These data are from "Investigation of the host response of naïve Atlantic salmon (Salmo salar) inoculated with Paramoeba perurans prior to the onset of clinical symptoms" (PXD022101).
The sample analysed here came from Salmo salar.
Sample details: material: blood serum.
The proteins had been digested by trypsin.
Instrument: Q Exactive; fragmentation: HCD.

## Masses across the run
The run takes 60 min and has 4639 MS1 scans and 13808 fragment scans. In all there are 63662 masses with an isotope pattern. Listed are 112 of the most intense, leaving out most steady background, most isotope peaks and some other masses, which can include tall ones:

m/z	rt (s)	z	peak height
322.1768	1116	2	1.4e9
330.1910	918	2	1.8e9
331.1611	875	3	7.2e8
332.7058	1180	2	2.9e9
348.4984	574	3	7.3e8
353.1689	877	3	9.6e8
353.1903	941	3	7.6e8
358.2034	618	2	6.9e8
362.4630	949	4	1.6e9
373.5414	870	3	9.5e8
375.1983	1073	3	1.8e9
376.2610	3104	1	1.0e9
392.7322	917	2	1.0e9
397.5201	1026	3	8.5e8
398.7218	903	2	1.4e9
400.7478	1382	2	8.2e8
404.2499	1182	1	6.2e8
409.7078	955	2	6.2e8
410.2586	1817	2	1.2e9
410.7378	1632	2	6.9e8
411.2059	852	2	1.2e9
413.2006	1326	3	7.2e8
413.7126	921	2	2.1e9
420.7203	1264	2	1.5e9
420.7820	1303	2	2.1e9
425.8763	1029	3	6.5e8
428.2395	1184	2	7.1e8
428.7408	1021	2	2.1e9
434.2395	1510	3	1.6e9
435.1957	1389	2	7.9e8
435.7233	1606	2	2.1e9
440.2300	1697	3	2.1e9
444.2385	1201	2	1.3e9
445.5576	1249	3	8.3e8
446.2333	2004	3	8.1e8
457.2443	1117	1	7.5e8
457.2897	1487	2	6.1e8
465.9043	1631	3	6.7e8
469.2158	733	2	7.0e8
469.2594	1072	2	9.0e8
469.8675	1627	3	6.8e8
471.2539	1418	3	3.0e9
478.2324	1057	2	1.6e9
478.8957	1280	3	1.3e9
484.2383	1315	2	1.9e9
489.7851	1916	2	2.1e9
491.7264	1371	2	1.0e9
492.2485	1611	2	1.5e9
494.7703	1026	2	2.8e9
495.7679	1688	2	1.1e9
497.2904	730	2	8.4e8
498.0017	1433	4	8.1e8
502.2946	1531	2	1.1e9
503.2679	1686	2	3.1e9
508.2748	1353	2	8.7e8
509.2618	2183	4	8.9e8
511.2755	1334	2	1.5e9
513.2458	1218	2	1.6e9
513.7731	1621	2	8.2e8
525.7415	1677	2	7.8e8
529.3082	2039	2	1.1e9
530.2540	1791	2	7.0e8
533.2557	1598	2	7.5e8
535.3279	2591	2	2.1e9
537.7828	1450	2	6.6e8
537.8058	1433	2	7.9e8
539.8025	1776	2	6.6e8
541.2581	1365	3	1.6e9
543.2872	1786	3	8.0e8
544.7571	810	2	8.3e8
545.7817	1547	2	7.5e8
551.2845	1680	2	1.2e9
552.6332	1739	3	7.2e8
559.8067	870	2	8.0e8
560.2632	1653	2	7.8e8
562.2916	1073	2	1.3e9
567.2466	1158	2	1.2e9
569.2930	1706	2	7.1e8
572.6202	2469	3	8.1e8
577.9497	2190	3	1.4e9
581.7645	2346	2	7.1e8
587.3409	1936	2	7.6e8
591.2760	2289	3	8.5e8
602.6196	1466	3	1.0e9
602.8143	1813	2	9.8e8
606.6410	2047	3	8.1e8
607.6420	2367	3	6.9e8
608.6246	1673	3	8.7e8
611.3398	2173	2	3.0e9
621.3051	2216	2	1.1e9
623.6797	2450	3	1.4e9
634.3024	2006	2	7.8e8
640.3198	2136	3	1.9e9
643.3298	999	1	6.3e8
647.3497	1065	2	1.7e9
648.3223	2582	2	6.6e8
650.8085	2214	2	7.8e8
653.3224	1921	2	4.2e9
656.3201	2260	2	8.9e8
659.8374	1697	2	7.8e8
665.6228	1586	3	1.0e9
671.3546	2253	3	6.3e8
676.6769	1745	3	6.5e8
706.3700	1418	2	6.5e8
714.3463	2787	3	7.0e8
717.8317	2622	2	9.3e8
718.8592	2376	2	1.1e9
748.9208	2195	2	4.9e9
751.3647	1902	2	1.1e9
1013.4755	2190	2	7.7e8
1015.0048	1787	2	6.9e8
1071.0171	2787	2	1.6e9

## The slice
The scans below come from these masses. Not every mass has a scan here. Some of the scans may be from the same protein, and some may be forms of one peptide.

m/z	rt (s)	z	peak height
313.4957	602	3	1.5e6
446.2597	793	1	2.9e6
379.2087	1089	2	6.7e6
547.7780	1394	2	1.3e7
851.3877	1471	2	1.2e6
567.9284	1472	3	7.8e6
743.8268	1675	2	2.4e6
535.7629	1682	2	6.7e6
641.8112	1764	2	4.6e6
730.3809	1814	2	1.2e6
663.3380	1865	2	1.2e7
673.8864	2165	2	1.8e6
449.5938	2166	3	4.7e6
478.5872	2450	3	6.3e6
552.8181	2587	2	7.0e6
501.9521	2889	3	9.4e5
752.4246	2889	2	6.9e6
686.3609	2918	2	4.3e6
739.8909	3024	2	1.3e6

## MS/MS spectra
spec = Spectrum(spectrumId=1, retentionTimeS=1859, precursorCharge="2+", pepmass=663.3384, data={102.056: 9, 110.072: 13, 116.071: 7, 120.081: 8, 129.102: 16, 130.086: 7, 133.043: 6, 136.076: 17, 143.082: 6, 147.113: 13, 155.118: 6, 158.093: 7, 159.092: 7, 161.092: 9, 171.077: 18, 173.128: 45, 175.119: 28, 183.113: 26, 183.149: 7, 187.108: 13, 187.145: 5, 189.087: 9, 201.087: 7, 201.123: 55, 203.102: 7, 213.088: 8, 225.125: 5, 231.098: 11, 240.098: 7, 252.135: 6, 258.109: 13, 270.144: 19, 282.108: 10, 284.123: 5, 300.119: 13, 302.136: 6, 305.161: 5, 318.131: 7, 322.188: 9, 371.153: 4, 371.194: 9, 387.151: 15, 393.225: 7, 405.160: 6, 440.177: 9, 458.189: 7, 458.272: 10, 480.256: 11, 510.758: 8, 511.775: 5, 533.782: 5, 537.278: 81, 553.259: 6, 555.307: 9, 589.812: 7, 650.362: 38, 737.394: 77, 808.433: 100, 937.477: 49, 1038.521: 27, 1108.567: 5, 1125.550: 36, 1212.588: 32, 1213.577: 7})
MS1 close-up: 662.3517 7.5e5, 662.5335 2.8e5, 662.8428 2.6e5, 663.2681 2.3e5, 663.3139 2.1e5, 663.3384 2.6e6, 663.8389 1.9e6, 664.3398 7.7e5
Ion assignments: 175.119 is y1; 322.188 is y2; 393.225 is y3; 480.256 is y4; 537.278 is y5; 650.362 is y6; 737.394 is y7; 808.433 is y8; 937.477 is y9; 1038.521 is y10; 1125.550 is y11; 1212.588 is y12; 201.123 is b2; 158.093 is y1-NH3; 305.161 is y2-NH3; 510.758 is y10-H2O++; 183.113 is b2-H2O; 270.144 is b3-H2O; 371.194 is b4-H2O; 173.128 is a2; 161.092 is int. ST-CO; 171.077 is int. ST-H2O; 189.087 is int. ST; 201.087 is int. EA; 203.102 is int. TE-CO; 213.088 is int. TE-H2O; 231.098 is int. TE; 284.123 is int. TEA-H2O; 300.119 is int. STE-H2O; 302.136 is int. TEA; 318.131 is int. STE; 405.160 is int. SSTE; 102.056 is immonium E; 120.081 is immonium F
Interpretation: ISSTEASLGSAFR
Posterior probability: 99%
Source protein: Apolipoprotein B-100 (apoba, A0A1S3SQ44)

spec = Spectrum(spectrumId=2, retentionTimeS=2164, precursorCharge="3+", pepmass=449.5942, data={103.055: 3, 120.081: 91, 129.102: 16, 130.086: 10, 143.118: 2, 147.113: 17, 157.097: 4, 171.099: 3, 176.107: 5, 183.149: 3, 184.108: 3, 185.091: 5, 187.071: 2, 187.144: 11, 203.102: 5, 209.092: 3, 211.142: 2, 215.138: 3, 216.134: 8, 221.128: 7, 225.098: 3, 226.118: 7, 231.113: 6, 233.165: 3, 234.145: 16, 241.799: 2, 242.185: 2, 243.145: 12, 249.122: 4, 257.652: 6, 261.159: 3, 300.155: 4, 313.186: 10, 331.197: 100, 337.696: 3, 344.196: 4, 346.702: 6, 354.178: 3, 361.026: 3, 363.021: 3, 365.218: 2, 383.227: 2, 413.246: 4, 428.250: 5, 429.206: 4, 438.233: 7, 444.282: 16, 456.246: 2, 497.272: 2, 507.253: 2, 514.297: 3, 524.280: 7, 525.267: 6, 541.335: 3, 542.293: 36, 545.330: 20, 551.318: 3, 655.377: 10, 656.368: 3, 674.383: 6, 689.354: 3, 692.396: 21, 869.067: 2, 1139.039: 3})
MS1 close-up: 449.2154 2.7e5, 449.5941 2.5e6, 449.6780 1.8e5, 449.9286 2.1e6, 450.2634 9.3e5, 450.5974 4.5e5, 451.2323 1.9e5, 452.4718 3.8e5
Ion assignments: 147.113 is y1; 234.145 is y2; 331.197 is y3; 444.282 is y4; 545.330 is y5; 692.396 is y6; 346.702 is y6++; 243.145 is b2; 429.206 is b4; 542.293 is b5; 655.377 is b6; 129.102 is y1-H2O; 130.086 is y1-NH3; 216.134 is y2-H2O; 313.186 is y3-H2O; 157.097 is y3-H2O++; 674.383 is y6-H2O; 337.696 is y6-H2O++; 226.118 is b2-NH3; 354.178 is b3-H2O; 524.280 is b5-H2O; 525.267 is b5-NH3; 344.196 is a3; 514.297 is a5; 183.149 is int. LP-CO; 185.091 is int. PS; 187.071 is int. EG; 187.144 is int. TL-CO; 211.142 is int. LP; 215.138 is int. TL; 221.128 is int. FT-CO; 231.113 is int. FT-H2O; 233.165 is int. IF-CO; 249.122 is int. FT; 261.159 is int. IF; 300.155 is int. EGL; 428.250 is int. KEGL; 120.081 is immonium F
Interpretation: NKEGLIFTLPSK
Posterior probability: 99%
Source protein: Apolipoprotein B-100 (apoba, A0A1S3SQ44)

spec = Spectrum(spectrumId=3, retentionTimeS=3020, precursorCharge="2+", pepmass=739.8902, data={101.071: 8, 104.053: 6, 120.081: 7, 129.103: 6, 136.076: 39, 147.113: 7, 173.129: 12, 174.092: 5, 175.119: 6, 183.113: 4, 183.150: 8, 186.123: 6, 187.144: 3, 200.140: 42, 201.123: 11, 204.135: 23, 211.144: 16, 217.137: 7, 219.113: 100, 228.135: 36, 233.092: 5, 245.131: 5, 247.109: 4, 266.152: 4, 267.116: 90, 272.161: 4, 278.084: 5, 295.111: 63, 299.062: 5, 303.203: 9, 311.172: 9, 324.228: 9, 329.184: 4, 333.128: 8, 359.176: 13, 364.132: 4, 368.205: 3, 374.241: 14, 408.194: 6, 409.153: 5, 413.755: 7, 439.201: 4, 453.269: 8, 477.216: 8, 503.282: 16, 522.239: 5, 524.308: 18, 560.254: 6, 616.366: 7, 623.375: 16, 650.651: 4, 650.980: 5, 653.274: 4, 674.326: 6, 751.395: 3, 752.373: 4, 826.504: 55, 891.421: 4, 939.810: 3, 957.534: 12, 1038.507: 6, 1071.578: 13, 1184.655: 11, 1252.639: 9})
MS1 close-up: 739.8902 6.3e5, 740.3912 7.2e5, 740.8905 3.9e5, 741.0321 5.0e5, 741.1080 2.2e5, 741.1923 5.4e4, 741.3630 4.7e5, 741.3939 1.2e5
Ion assignments: 147.113 is y1; 204.135 is y2; 303.203 is y3; 374.241 is y4; 503.282 is y5; 616.366 is y6; 826.504 is y8; 413.755 is y8++; 957.534 is y9; 1071.578 is y10; 1184.655 is y11; 295.111 is b2; 408.194 is b3; 522.239 is b4; 653.274 is b5; 129.103 is y1-H2O; 186.123 is y2-H2O; 267.116 is a2; 183.150 is int. PL-CO; 200.140 is int. LN-CO; 211.144 is int. PL; 217.137 is int. ML-CO; 228.135 is int. LN; 245.131 is int. ML; 324.228 is int. PLI; 359.176 is int. MLN; 453.269 is int. PLIE; 524.308 is int. PLIEA; 623.375 is int. PLIEAV; 104.053 is immonium M; 136.076 is immonium Y
Interpretation: YMLNMPLIEAVGK
Posterior probability: 99%
Source protein: Apolipoprotein B-100 (apoba, A0A1S3SQ44)

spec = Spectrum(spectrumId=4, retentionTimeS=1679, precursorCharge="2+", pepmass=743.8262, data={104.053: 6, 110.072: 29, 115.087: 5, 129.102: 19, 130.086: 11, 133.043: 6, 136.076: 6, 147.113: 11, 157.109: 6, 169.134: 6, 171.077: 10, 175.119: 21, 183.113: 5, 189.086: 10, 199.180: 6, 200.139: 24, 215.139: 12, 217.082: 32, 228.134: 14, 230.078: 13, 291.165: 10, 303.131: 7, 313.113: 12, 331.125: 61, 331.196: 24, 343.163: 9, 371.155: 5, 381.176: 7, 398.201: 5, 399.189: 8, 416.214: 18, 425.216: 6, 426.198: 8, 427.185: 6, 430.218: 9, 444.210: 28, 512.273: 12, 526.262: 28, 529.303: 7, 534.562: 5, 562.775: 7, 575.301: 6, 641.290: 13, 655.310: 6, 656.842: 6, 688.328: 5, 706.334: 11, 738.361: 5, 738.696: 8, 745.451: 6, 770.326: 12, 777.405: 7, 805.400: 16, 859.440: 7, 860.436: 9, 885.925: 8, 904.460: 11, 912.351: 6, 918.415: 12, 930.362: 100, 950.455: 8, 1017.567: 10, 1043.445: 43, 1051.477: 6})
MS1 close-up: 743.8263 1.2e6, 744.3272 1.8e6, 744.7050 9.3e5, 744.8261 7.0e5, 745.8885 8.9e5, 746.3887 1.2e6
Ion assignments: 175.119 is y1; 425.216 is y3; 526.262 is y4; 641.290 is y5; 770.326 is y6; 930.362 is y7; 1043.445 is y8; 217.082 is b2; 331.125 is b3; 444.210 is b4; 157.109 is y1-H2O; 912.351 is y7-H2O; 313.113 is b3-H2O; 426.198 is b4-H2O; 427.185 is b4-NH3; 189.086 is a2; 303.131 is a3; 416.214 is a4; 200.139 is int. NL-CO; 228.134 is int. NL; 230.078 is int. DN; 343.163 is int. DNL; 133.043 is immonium C(cam); 136.076 is immonium Y
Interpretation: TDNLIC(+57.02)EDTSYR
Posterior probability: 99%
Source protein: Apolipoprotein B-100 (apoba, A0A1S3SQ44)

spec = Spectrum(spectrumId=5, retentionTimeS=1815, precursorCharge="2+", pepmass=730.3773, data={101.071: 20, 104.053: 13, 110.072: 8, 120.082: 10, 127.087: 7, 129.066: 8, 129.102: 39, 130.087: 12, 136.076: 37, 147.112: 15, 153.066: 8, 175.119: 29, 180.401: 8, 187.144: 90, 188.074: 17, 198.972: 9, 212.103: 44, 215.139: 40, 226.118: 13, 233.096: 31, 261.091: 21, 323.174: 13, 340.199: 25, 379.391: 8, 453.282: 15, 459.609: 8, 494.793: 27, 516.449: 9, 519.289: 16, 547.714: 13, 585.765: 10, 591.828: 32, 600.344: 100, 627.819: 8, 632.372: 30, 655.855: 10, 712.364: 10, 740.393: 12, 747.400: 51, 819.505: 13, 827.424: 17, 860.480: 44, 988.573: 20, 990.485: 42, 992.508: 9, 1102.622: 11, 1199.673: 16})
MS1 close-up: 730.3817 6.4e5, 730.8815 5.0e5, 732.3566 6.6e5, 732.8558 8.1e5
Ion assignments: 175.119 is y1; 519.289 is y5; 632.372 is y6; 747.400 is y7; 860.480 is y8; 988.573 is y9; 494.793 is y9++; 1102.622 is y10; 1199.673 is y11; 600.344 is y11++; 261.091 is b2; 591.828 is y11-NH3++; 655.855 is y12-H2O++; 233.096 is a2; 212.103 is int. PN; 340.199 is int. PNK; 453.282 is int. PNKL; 104.053 is immonium M
Interpretation: MEPNKLDLSGSLR
Posterior probability: 90%
Source protein: Apolipoprotein B-100 (apoba, A0A1S3SQ44)

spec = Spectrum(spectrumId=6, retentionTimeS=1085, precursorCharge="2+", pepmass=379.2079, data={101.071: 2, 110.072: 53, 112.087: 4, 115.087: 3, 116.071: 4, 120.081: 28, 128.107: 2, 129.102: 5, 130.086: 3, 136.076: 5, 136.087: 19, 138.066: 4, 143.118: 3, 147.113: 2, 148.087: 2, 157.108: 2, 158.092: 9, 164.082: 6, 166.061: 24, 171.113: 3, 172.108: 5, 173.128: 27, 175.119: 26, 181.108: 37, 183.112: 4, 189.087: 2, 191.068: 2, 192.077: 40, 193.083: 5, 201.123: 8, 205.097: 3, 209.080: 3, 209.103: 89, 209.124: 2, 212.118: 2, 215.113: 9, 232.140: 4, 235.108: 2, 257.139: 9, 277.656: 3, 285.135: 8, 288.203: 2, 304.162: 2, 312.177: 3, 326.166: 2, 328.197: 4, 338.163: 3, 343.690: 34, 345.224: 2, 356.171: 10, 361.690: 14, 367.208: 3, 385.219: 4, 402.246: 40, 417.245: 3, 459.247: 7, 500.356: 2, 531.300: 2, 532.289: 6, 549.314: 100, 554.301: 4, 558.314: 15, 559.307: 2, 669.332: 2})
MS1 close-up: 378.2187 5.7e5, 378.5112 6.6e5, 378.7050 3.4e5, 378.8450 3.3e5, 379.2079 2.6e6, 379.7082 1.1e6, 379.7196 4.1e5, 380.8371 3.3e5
Ion assignments: 175.119 is y1; 232.140 is y2; 345.224 is y3; 402.246 is y4; 549.314 is y5; 343.690 is y6++; 209.103 is b2; 356.171 is b3; 157.108 is y1-H2O; 158.092 is y1-NH3; 215.113 is y2-NH3; 328.197 is y3-NH3; 385.219 is y4-NH3; 532.289 is y5-NH3; 338.163 is b3-H2O; 181.108 is a2; 143.118 is int. GL-CO; 171.113 is int. GL; 205.097 is int. FG; 257.139 is int. HF-CO; 285.135 is int. HF; 110.072 is immonium H; 112.087 is immonium R-NH3; 120.081 is immonium F
Interpretation: AHFGLGR
Posterior probability: 99%
Source protein: Apolipoprotein B-100 (apoba, A0A1S3SQ44)

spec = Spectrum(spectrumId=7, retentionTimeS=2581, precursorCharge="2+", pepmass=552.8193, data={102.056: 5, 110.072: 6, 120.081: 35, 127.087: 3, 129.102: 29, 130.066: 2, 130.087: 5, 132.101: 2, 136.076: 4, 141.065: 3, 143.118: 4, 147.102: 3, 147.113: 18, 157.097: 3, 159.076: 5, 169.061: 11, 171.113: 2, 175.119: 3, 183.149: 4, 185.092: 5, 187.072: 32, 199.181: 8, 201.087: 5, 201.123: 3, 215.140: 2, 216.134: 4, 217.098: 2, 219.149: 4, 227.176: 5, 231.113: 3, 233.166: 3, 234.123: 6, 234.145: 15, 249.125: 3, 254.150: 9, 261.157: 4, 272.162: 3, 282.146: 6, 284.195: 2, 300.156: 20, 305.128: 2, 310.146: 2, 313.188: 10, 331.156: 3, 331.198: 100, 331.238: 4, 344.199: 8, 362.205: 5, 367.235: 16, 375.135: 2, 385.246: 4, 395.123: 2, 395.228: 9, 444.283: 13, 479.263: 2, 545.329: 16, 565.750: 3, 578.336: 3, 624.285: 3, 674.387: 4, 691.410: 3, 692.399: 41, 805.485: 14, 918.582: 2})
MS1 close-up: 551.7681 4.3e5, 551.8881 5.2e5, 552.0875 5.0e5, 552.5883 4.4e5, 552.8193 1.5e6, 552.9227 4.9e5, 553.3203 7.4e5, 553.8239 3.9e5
Against scan 2, this peptide measures about 242.14 Da lighter. Recurring here: scan 2's y1, y2, y3, y4, y5 and y6. Moved by the same mass: scan 2's b4 to 187.072 (b2 here), b5 to 300.156 (b3 here).
Ion assignments: 147.113 is y1; 234.145 is y2; 331.198 is y3; 444.283 is y4; 545.329 is y5; 692.399 is y6; 805.485 is y7; 187.072 is b2; 300.156 is b3; 129.102 is y1-H2O; 130.087 is y1-NH3; 216.134 is y2-H2O; 313.188 is y3-H2O; 674.387 is y6-H2O; 169.061 is b2-H2O; 282.146 is b3-H2O; 395.228 is b4-H2O; 102.056 is a1; 159.076 is a2; 272.162 is a3; 143.118 is int. GL-CO; 157.097 is int. PS-CO; 171.113 is int. GL; 185.092 is int. PS; 199.181 is int. LI-CO; 215.140 is int. TL; 227.176 is int. LI; 231.113 is int. FT-H2O; 249.125 is int. FT; 284.195 is int. GLI; 344.199 is int. IFT-H2O; 362.205 is int. IFT; 120.081 is immonium F
Interpretation: EGLIFTLPSK
Posterior probability: 99%
Source protein: Apolipoprotein B-100 (apoba, A0A1S3SQ44)

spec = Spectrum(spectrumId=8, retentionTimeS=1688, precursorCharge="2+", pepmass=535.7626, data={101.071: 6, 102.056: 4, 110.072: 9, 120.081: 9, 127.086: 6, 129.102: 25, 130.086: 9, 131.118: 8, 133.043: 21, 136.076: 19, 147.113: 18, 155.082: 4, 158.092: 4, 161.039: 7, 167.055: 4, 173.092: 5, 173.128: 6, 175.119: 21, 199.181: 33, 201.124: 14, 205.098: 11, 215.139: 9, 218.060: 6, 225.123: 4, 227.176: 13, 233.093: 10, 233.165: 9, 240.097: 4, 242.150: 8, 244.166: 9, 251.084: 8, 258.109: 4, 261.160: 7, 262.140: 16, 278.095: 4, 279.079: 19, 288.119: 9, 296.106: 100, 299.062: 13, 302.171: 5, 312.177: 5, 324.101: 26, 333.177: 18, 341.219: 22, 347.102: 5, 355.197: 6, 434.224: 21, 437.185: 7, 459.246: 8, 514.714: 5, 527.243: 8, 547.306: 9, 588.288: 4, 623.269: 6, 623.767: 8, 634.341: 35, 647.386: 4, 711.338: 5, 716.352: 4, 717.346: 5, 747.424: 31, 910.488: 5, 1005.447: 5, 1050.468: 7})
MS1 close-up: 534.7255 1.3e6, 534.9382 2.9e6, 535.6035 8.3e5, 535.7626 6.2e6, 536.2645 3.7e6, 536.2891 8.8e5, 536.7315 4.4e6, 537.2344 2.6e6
Ion assignments: 147.113 is y1; 262.140 is y2; 333.177 is y3; 434.224 is y4; 547.306 is y5; 634.341 is y6; 747.424 is y7; 910.488 is y8; 324.101 is b2; 437.185 is b3; 129.102 is y1-H2O; 130.086 is y1-NH3; 133.043 is a1; 296.106 is a2; 155.082 is int. TA-H2O; 173.092 is int. TA; 173.128 is int. LS-CO; 201.124 is int. LS; 215.139 is int. IT; 288.119 is int. TAD; 302.171 is int. SIT; 136.076 is immonium Y
Interpretation: C(+57.02)YLSITADK
Posterior probability: 99%
Source protein: Apolipoprotein B-100 (apoba, A0A1S3SQ44)

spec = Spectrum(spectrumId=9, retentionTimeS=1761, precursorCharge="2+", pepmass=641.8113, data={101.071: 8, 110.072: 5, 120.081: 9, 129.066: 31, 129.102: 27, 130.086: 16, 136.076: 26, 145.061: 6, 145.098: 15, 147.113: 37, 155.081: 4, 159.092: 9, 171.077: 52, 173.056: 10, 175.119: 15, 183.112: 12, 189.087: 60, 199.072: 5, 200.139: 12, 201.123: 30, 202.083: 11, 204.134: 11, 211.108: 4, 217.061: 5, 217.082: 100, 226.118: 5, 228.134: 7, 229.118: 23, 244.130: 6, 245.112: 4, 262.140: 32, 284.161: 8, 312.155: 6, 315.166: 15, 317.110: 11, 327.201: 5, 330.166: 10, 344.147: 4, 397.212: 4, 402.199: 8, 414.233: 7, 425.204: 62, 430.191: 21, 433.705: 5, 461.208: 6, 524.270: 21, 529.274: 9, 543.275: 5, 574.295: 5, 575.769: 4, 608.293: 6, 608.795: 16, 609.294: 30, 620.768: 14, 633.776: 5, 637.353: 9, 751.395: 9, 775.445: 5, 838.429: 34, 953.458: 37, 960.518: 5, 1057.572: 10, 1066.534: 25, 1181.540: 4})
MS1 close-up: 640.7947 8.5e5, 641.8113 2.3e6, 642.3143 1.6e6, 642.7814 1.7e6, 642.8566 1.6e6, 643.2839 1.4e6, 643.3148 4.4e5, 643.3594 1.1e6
Ion assignments: 147.113 is y1; 262.140 is y2; 425.204 is y3; 524.270 is y4; 637.353 is y5; 751.395 is y6; 838.429 is y7; 953.458 is y8; 1066.534 is y9; 217.082 is b2; 330.166 is b3; 129.102 is y1-H2O; 130.086 is y1-NH3; 244.130 is y2-H2O; 245.112 is y2-NH3; 199.072 is b2-H2O; 312.155 is b3-H2O; 189.087 is a2; 200.139 is int. NL-CO; 201.123 is int. DL-CO; 202.083 is int. SN; 228.134 is int. NL; 229.118 is int. DL; 315.166 is int. SNL; 317.110 is int. DSN; 327.201 is int. NLV; 344.147 is int. DLD; 414.233 is int. SNLV; 430.191 is int. LDSN; 136.076 is immonium Y
Interpretation: TDLDSNLVYDK
Posterior probability: 99%
Source protein: Apolipoprotein B-100 (apoba, A0A1S3SQ44)

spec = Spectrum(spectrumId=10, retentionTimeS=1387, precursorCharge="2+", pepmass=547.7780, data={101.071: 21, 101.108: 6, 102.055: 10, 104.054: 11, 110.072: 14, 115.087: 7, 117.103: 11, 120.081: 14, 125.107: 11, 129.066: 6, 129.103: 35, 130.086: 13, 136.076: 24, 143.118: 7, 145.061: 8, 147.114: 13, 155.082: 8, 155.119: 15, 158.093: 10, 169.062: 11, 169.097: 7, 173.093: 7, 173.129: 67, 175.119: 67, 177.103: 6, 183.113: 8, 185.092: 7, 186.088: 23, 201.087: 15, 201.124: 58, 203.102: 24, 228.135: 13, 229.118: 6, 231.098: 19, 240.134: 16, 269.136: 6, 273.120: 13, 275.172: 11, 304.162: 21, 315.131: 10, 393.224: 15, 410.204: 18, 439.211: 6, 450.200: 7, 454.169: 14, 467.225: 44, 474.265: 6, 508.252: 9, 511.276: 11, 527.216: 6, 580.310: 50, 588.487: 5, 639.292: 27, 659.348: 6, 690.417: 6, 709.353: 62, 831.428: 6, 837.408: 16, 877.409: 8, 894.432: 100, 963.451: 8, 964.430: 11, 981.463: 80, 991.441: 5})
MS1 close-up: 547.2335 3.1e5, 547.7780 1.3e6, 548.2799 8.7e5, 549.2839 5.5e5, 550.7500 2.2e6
Ion assignments: 175.119 is y1; 304.162 is y2; 467.225 is y3; 580.310 is y4; 709.353 is y5; 837.408 is y6; 894.432 is y7; 981.463 is y8; 201.124 is b2; 158.093 is y1-NH3; 450.200 is y3-NH3; 410.204 is y6-H2O++; 877.409 is y7-NH3; 439.211 is y7-NH3++; 963.451 is y8-H2O; 964.430 is y8-NH3; 183.113 is b2-H2O; 240.134 is b3-H2O; 173.129 is a2; 145.061 is int. SG; 186.088 is int. GQ; 273.120 is int. SGQ; 315.131 is int. GQE; 101.071 is immonium Q; 102.055 is immonium E; 136.076 is immonium Y
Interpretation: LSGQELYER
Posterior probability: 99%
Source protein: Apolipoprotein B-100 (apoba, A0A1S3SQ44)

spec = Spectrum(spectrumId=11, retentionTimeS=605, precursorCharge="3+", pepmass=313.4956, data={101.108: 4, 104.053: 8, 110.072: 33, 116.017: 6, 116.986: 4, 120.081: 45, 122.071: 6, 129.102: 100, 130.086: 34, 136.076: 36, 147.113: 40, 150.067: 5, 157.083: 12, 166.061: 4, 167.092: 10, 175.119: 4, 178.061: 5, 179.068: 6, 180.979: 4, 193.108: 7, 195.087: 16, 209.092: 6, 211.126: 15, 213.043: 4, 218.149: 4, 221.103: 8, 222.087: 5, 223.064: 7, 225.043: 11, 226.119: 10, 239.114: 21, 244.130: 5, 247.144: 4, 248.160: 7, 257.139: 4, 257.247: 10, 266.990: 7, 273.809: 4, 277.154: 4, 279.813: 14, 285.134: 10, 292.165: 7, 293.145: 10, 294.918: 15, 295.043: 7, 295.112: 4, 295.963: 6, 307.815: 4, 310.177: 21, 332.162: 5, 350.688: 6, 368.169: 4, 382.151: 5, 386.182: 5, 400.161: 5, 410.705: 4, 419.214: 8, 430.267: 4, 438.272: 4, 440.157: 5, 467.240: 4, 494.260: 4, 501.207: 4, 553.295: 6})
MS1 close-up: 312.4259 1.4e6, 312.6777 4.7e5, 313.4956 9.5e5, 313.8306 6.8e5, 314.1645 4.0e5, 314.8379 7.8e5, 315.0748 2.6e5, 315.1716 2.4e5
Ion assignments: 147.113 is y1; 310.177 is y2; 438.272 is y3; 553.295 is y4; 277.154 is y4++; 350.688 is y5++; 419.214 is y6++; 279.813 is y6+++; 239.114 is b2; 386.182 is b3; 501.207 is b4; 129.102 is y1-H2O; 130.086 is y1-NH3; 292.165 is y2-H2O; 293.145 is y2-NH3; 211.126 is y3-NH3++; 410.705 is y6-NH3++; 221.103 is b2-H2O; 368.169 is b3-H2O; 307.815 is p-NH3+++; 244.130 is int. DK; 257.139 is int. HF-CO; 285.134 is int. HF; 400.161 is int. HFD; 101.108 is immonium K; 110.072 is immonium H; 120.081 is immonium F; 136.076 is immonium Y
Interpretation: THFDKYK
Posterior probability: 99%
Source protein: Apolipoprotein B-100 (apoba, A0A1S3SQ44)

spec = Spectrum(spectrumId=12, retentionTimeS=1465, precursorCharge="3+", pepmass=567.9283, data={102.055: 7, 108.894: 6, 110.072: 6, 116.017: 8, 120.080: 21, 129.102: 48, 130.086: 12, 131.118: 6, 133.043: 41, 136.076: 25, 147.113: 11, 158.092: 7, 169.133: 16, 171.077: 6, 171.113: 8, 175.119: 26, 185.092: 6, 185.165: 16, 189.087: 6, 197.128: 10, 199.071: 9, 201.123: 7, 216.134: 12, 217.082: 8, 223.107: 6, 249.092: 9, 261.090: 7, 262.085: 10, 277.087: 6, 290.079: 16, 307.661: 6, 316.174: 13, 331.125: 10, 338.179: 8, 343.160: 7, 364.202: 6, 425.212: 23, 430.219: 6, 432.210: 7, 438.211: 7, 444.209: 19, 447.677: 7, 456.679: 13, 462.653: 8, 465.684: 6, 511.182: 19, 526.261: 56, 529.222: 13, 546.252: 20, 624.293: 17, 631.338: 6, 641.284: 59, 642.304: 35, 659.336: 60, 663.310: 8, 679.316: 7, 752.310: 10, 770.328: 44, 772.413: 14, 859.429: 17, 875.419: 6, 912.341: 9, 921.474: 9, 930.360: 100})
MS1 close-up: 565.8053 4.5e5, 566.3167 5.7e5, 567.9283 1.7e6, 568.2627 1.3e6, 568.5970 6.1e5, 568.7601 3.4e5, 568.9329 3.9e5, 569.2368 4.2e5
Against scan 4, the neutral mass is about 215.13 Da heavier. Shared peaks include that scan's y1, y3, y4, y5, y6 and y7. Moved by the same mass: scan 4's b2 to 432.210 (b4 here), b3 to 546.252 (b5 here), b4 to 659.336 (b6 here).
Ion assignments: 175.119 is y1; 338.179 is y2; 425.212 is y3; 526.261 is y4; 641.284 is y5; 770.328 is y6; 930.360 is y7; 465.684 is y7++; 216.134 is b2; 432.210 is b4; 546.252 is b5; 659.336 is b6; 772.413 is b7; 158.092 is y1-NH3; 752.310 is y6-H2O; 912.341 is y7-H2O; 456.679 is y7-H2O++; 529.222 is b5-NH3; 642.304 is b6-NH3; 631.338 is a6; 171.077 is int. TS-H2O; 189.087 is int. TS; 199.071 is int. TD-H2O; 217.082 is int. TD; 262.085 is int. C(+57.02)E-CO; 290.079 is int. C(+57.02)E; 331.125 is int. TDN; 343.160 is int. DNL; 444.209 is int. TDNL; 102.055 is immonium E; 133.043 is immonium C(cam); 136.076 is immonium Y
Interpretation: SKTDNLIC(+57.02)EDTSYR
Posterior probability: 98%
Source protein: Apolipoprotein B-100 (apoba, A0A1S3SQ44)

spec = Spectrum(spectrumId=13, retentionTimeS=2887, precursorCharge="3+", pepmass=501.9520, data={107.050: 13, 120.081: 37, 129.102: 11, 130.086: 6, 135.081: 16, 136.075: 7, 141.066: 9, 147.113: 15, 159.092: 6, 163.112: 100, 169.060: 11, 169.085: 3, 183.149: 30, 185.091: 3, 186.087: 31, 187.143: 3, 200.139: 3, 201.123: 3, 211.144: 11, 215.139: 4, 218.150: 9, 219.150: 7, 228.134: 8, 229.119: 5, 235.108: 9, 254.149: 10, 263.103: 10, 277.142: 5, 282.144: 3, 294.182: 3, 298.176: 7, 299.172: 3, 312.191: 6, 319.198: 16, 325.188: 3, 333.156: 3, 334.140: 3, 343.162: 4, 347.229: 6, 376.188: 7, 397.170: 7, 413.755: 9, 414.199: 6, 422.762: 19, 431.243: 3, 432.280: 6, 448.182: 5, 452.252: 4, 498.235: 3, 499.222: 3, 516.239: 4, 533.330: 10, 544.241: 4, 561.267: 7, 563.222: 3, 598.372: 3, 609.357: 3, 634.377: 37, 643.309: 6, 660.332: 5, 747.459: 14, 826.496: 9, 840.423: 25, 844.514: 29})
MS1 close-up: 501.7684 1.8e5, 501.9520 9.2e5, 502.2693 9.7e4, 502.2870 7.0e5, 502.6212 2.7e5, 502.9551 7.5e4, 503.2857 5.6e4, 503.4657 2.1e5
Ion assignments: 147.113 is y1; 218.150 is y2; 319.198 is y3; 432.280 is y4; 533.330 is y5; 634.377 is y6; 747.459 is y7; 844.514 is y8; 422.762 is y8++; 186.087 is b2; 299.172 is b3; 414.199 is b4; 561.267 is b5; 660.332 is b6; 129.102 is y1-H2O; 130.086 is y1-NH3; 200.139 is y2-H2O; 201.123 is y2-NH3; 826.496 is y8-H2O; 413.755 is y8-H2O++; 169.060 is b2-NH3; 282.144 is b3-NH3; 397.170 is b4-NH3; 544.241 is b5-NH3; 643.309 is b6-NH3; 183.149 is int. PL-CO; 187.143 is int. LT-CO; 211.144 is int. PL; 215.139 is int. LT; 228.134 is int. NL; 229.119 is int. LD; 235.108 is int. DF-CO; 263.103 is int. DF; 294.182 is int. PLT-H2O; 312.191 is int. PLT; 343.162 is int. NLD; 376.188 is int. LDF; 120.081 is immonium F
Interpretation: ANLDFVPLTTLTAK
Posterior probability: 99%
Source protein: Apolipoprotein B-100 (apoba, A0A1S3SQ44)

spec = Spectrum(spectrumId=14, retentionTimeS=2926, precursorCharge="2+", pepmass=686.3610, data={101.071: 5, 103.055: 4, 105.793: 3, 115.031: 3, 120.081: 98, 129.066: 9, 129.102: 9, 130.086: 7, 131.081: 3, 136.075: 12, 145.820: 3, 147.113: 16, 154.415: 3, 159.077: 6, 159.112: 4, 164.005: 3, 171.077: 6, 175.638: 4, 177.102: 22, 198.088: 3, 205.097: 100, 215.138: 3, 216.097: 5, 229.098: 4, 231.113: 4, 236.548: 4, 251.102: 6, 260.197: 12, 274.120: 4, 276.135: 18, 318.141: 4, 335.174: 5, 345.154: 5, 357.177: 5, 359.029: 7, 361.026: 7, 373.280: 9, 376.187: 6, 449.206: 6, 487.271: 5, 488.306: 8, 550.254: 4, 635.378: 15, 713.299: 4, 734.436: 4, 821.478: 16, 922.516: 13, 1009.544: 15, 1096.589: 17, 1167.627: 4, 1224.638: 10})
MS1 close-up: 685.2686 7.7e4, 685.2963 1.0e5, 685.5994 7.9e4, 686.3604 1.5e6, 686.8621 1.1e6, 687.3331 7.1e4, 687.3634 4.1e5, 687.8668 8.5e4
Ion assignments: 147.113 is y1; 260.197 is y2; 373.280 is y3; 488.306 is y4; 635.378 is y5; 734.436 is y6; 821.478 is y7; 922.516 is y8; 1009.544 is y9; 1096.589 is y10; 1167.627 is y11; 1224.638 is y12; 205.097 is b2; 276.135 is b3; 129.102 is y1-H2O; 130.086 is y1-NH3; 345.154 is b4-H2O; 177.102 is a2; 101.071 is int. GA-CO; 129.066 is int. GA; 131.081 is int. AS-CO; 159.077 is int. AS; 198.088 is int. GAS-H2O; 216.097 is int. GAS; 376.187 is int. FDI; 120.081 is immonium F
Interpretation: FGASSTSVFDILK
Posterior probability: 99%
Source protein: Apolipoprotein B-100 (apoba, A0A1S3SQ44)

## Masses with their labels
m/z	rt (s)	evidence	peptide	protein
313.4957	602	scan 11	THFDKYK	apoba
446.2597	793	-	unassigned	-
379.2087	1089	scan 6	AHFGLGR	apoba
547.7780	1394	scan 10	LSGQELYER	apoba
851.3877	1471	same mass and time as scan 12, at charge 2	SKTDNLIC(+57.02)EDTSYR	apoba
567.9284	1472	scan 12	SKTDNLIC(+57.02)EDTSYR	apoba
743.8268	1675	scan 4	TDNLIC(+57.02)EDTSYR	apoba
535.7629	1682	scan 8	C(+57.02)YLSITADK	apoba
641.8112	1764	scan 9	TDLDSNLVYDK	apoba
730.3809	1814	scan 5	MEPNKLDLSGSLR	apoba
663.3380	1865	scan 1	ISSTEASLGSAFR	apoba
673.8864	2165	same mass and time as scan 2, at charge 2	NKEGLIFTLPSK	apoba
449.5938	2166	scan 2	NKEGLIFTLPSK	apoba
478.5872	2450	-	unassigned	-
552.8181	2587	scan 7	EGLIFTLPSK	apoba
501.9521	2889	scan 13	ANLDFVPLTTLTAK	apoba
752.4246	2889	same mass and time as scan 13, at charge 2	ANLDFVPLTTLTAK	apoba
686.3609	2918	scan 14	FGASSTSVFDILK	apoba
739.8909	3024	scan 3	YMLNMPLIEAVGK	apoba

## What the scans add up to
- Scans 1, 2, 3, 4, 5, 6, 7, 8, 9, 10, 11, 12, 13 and 14: 14 peptides of Apolipoprotein B-100 (apoba, A0A1S3SQ44). These scans cover residues 1664-1676, 1729-1742, 1777-1789, 3137-3143, 3159-3165, 3297-3309, 3393-3405, 3463-3473, 3523-3536, 3560-3568, 3653-3664 and 4147-4155 of its 4369 residues.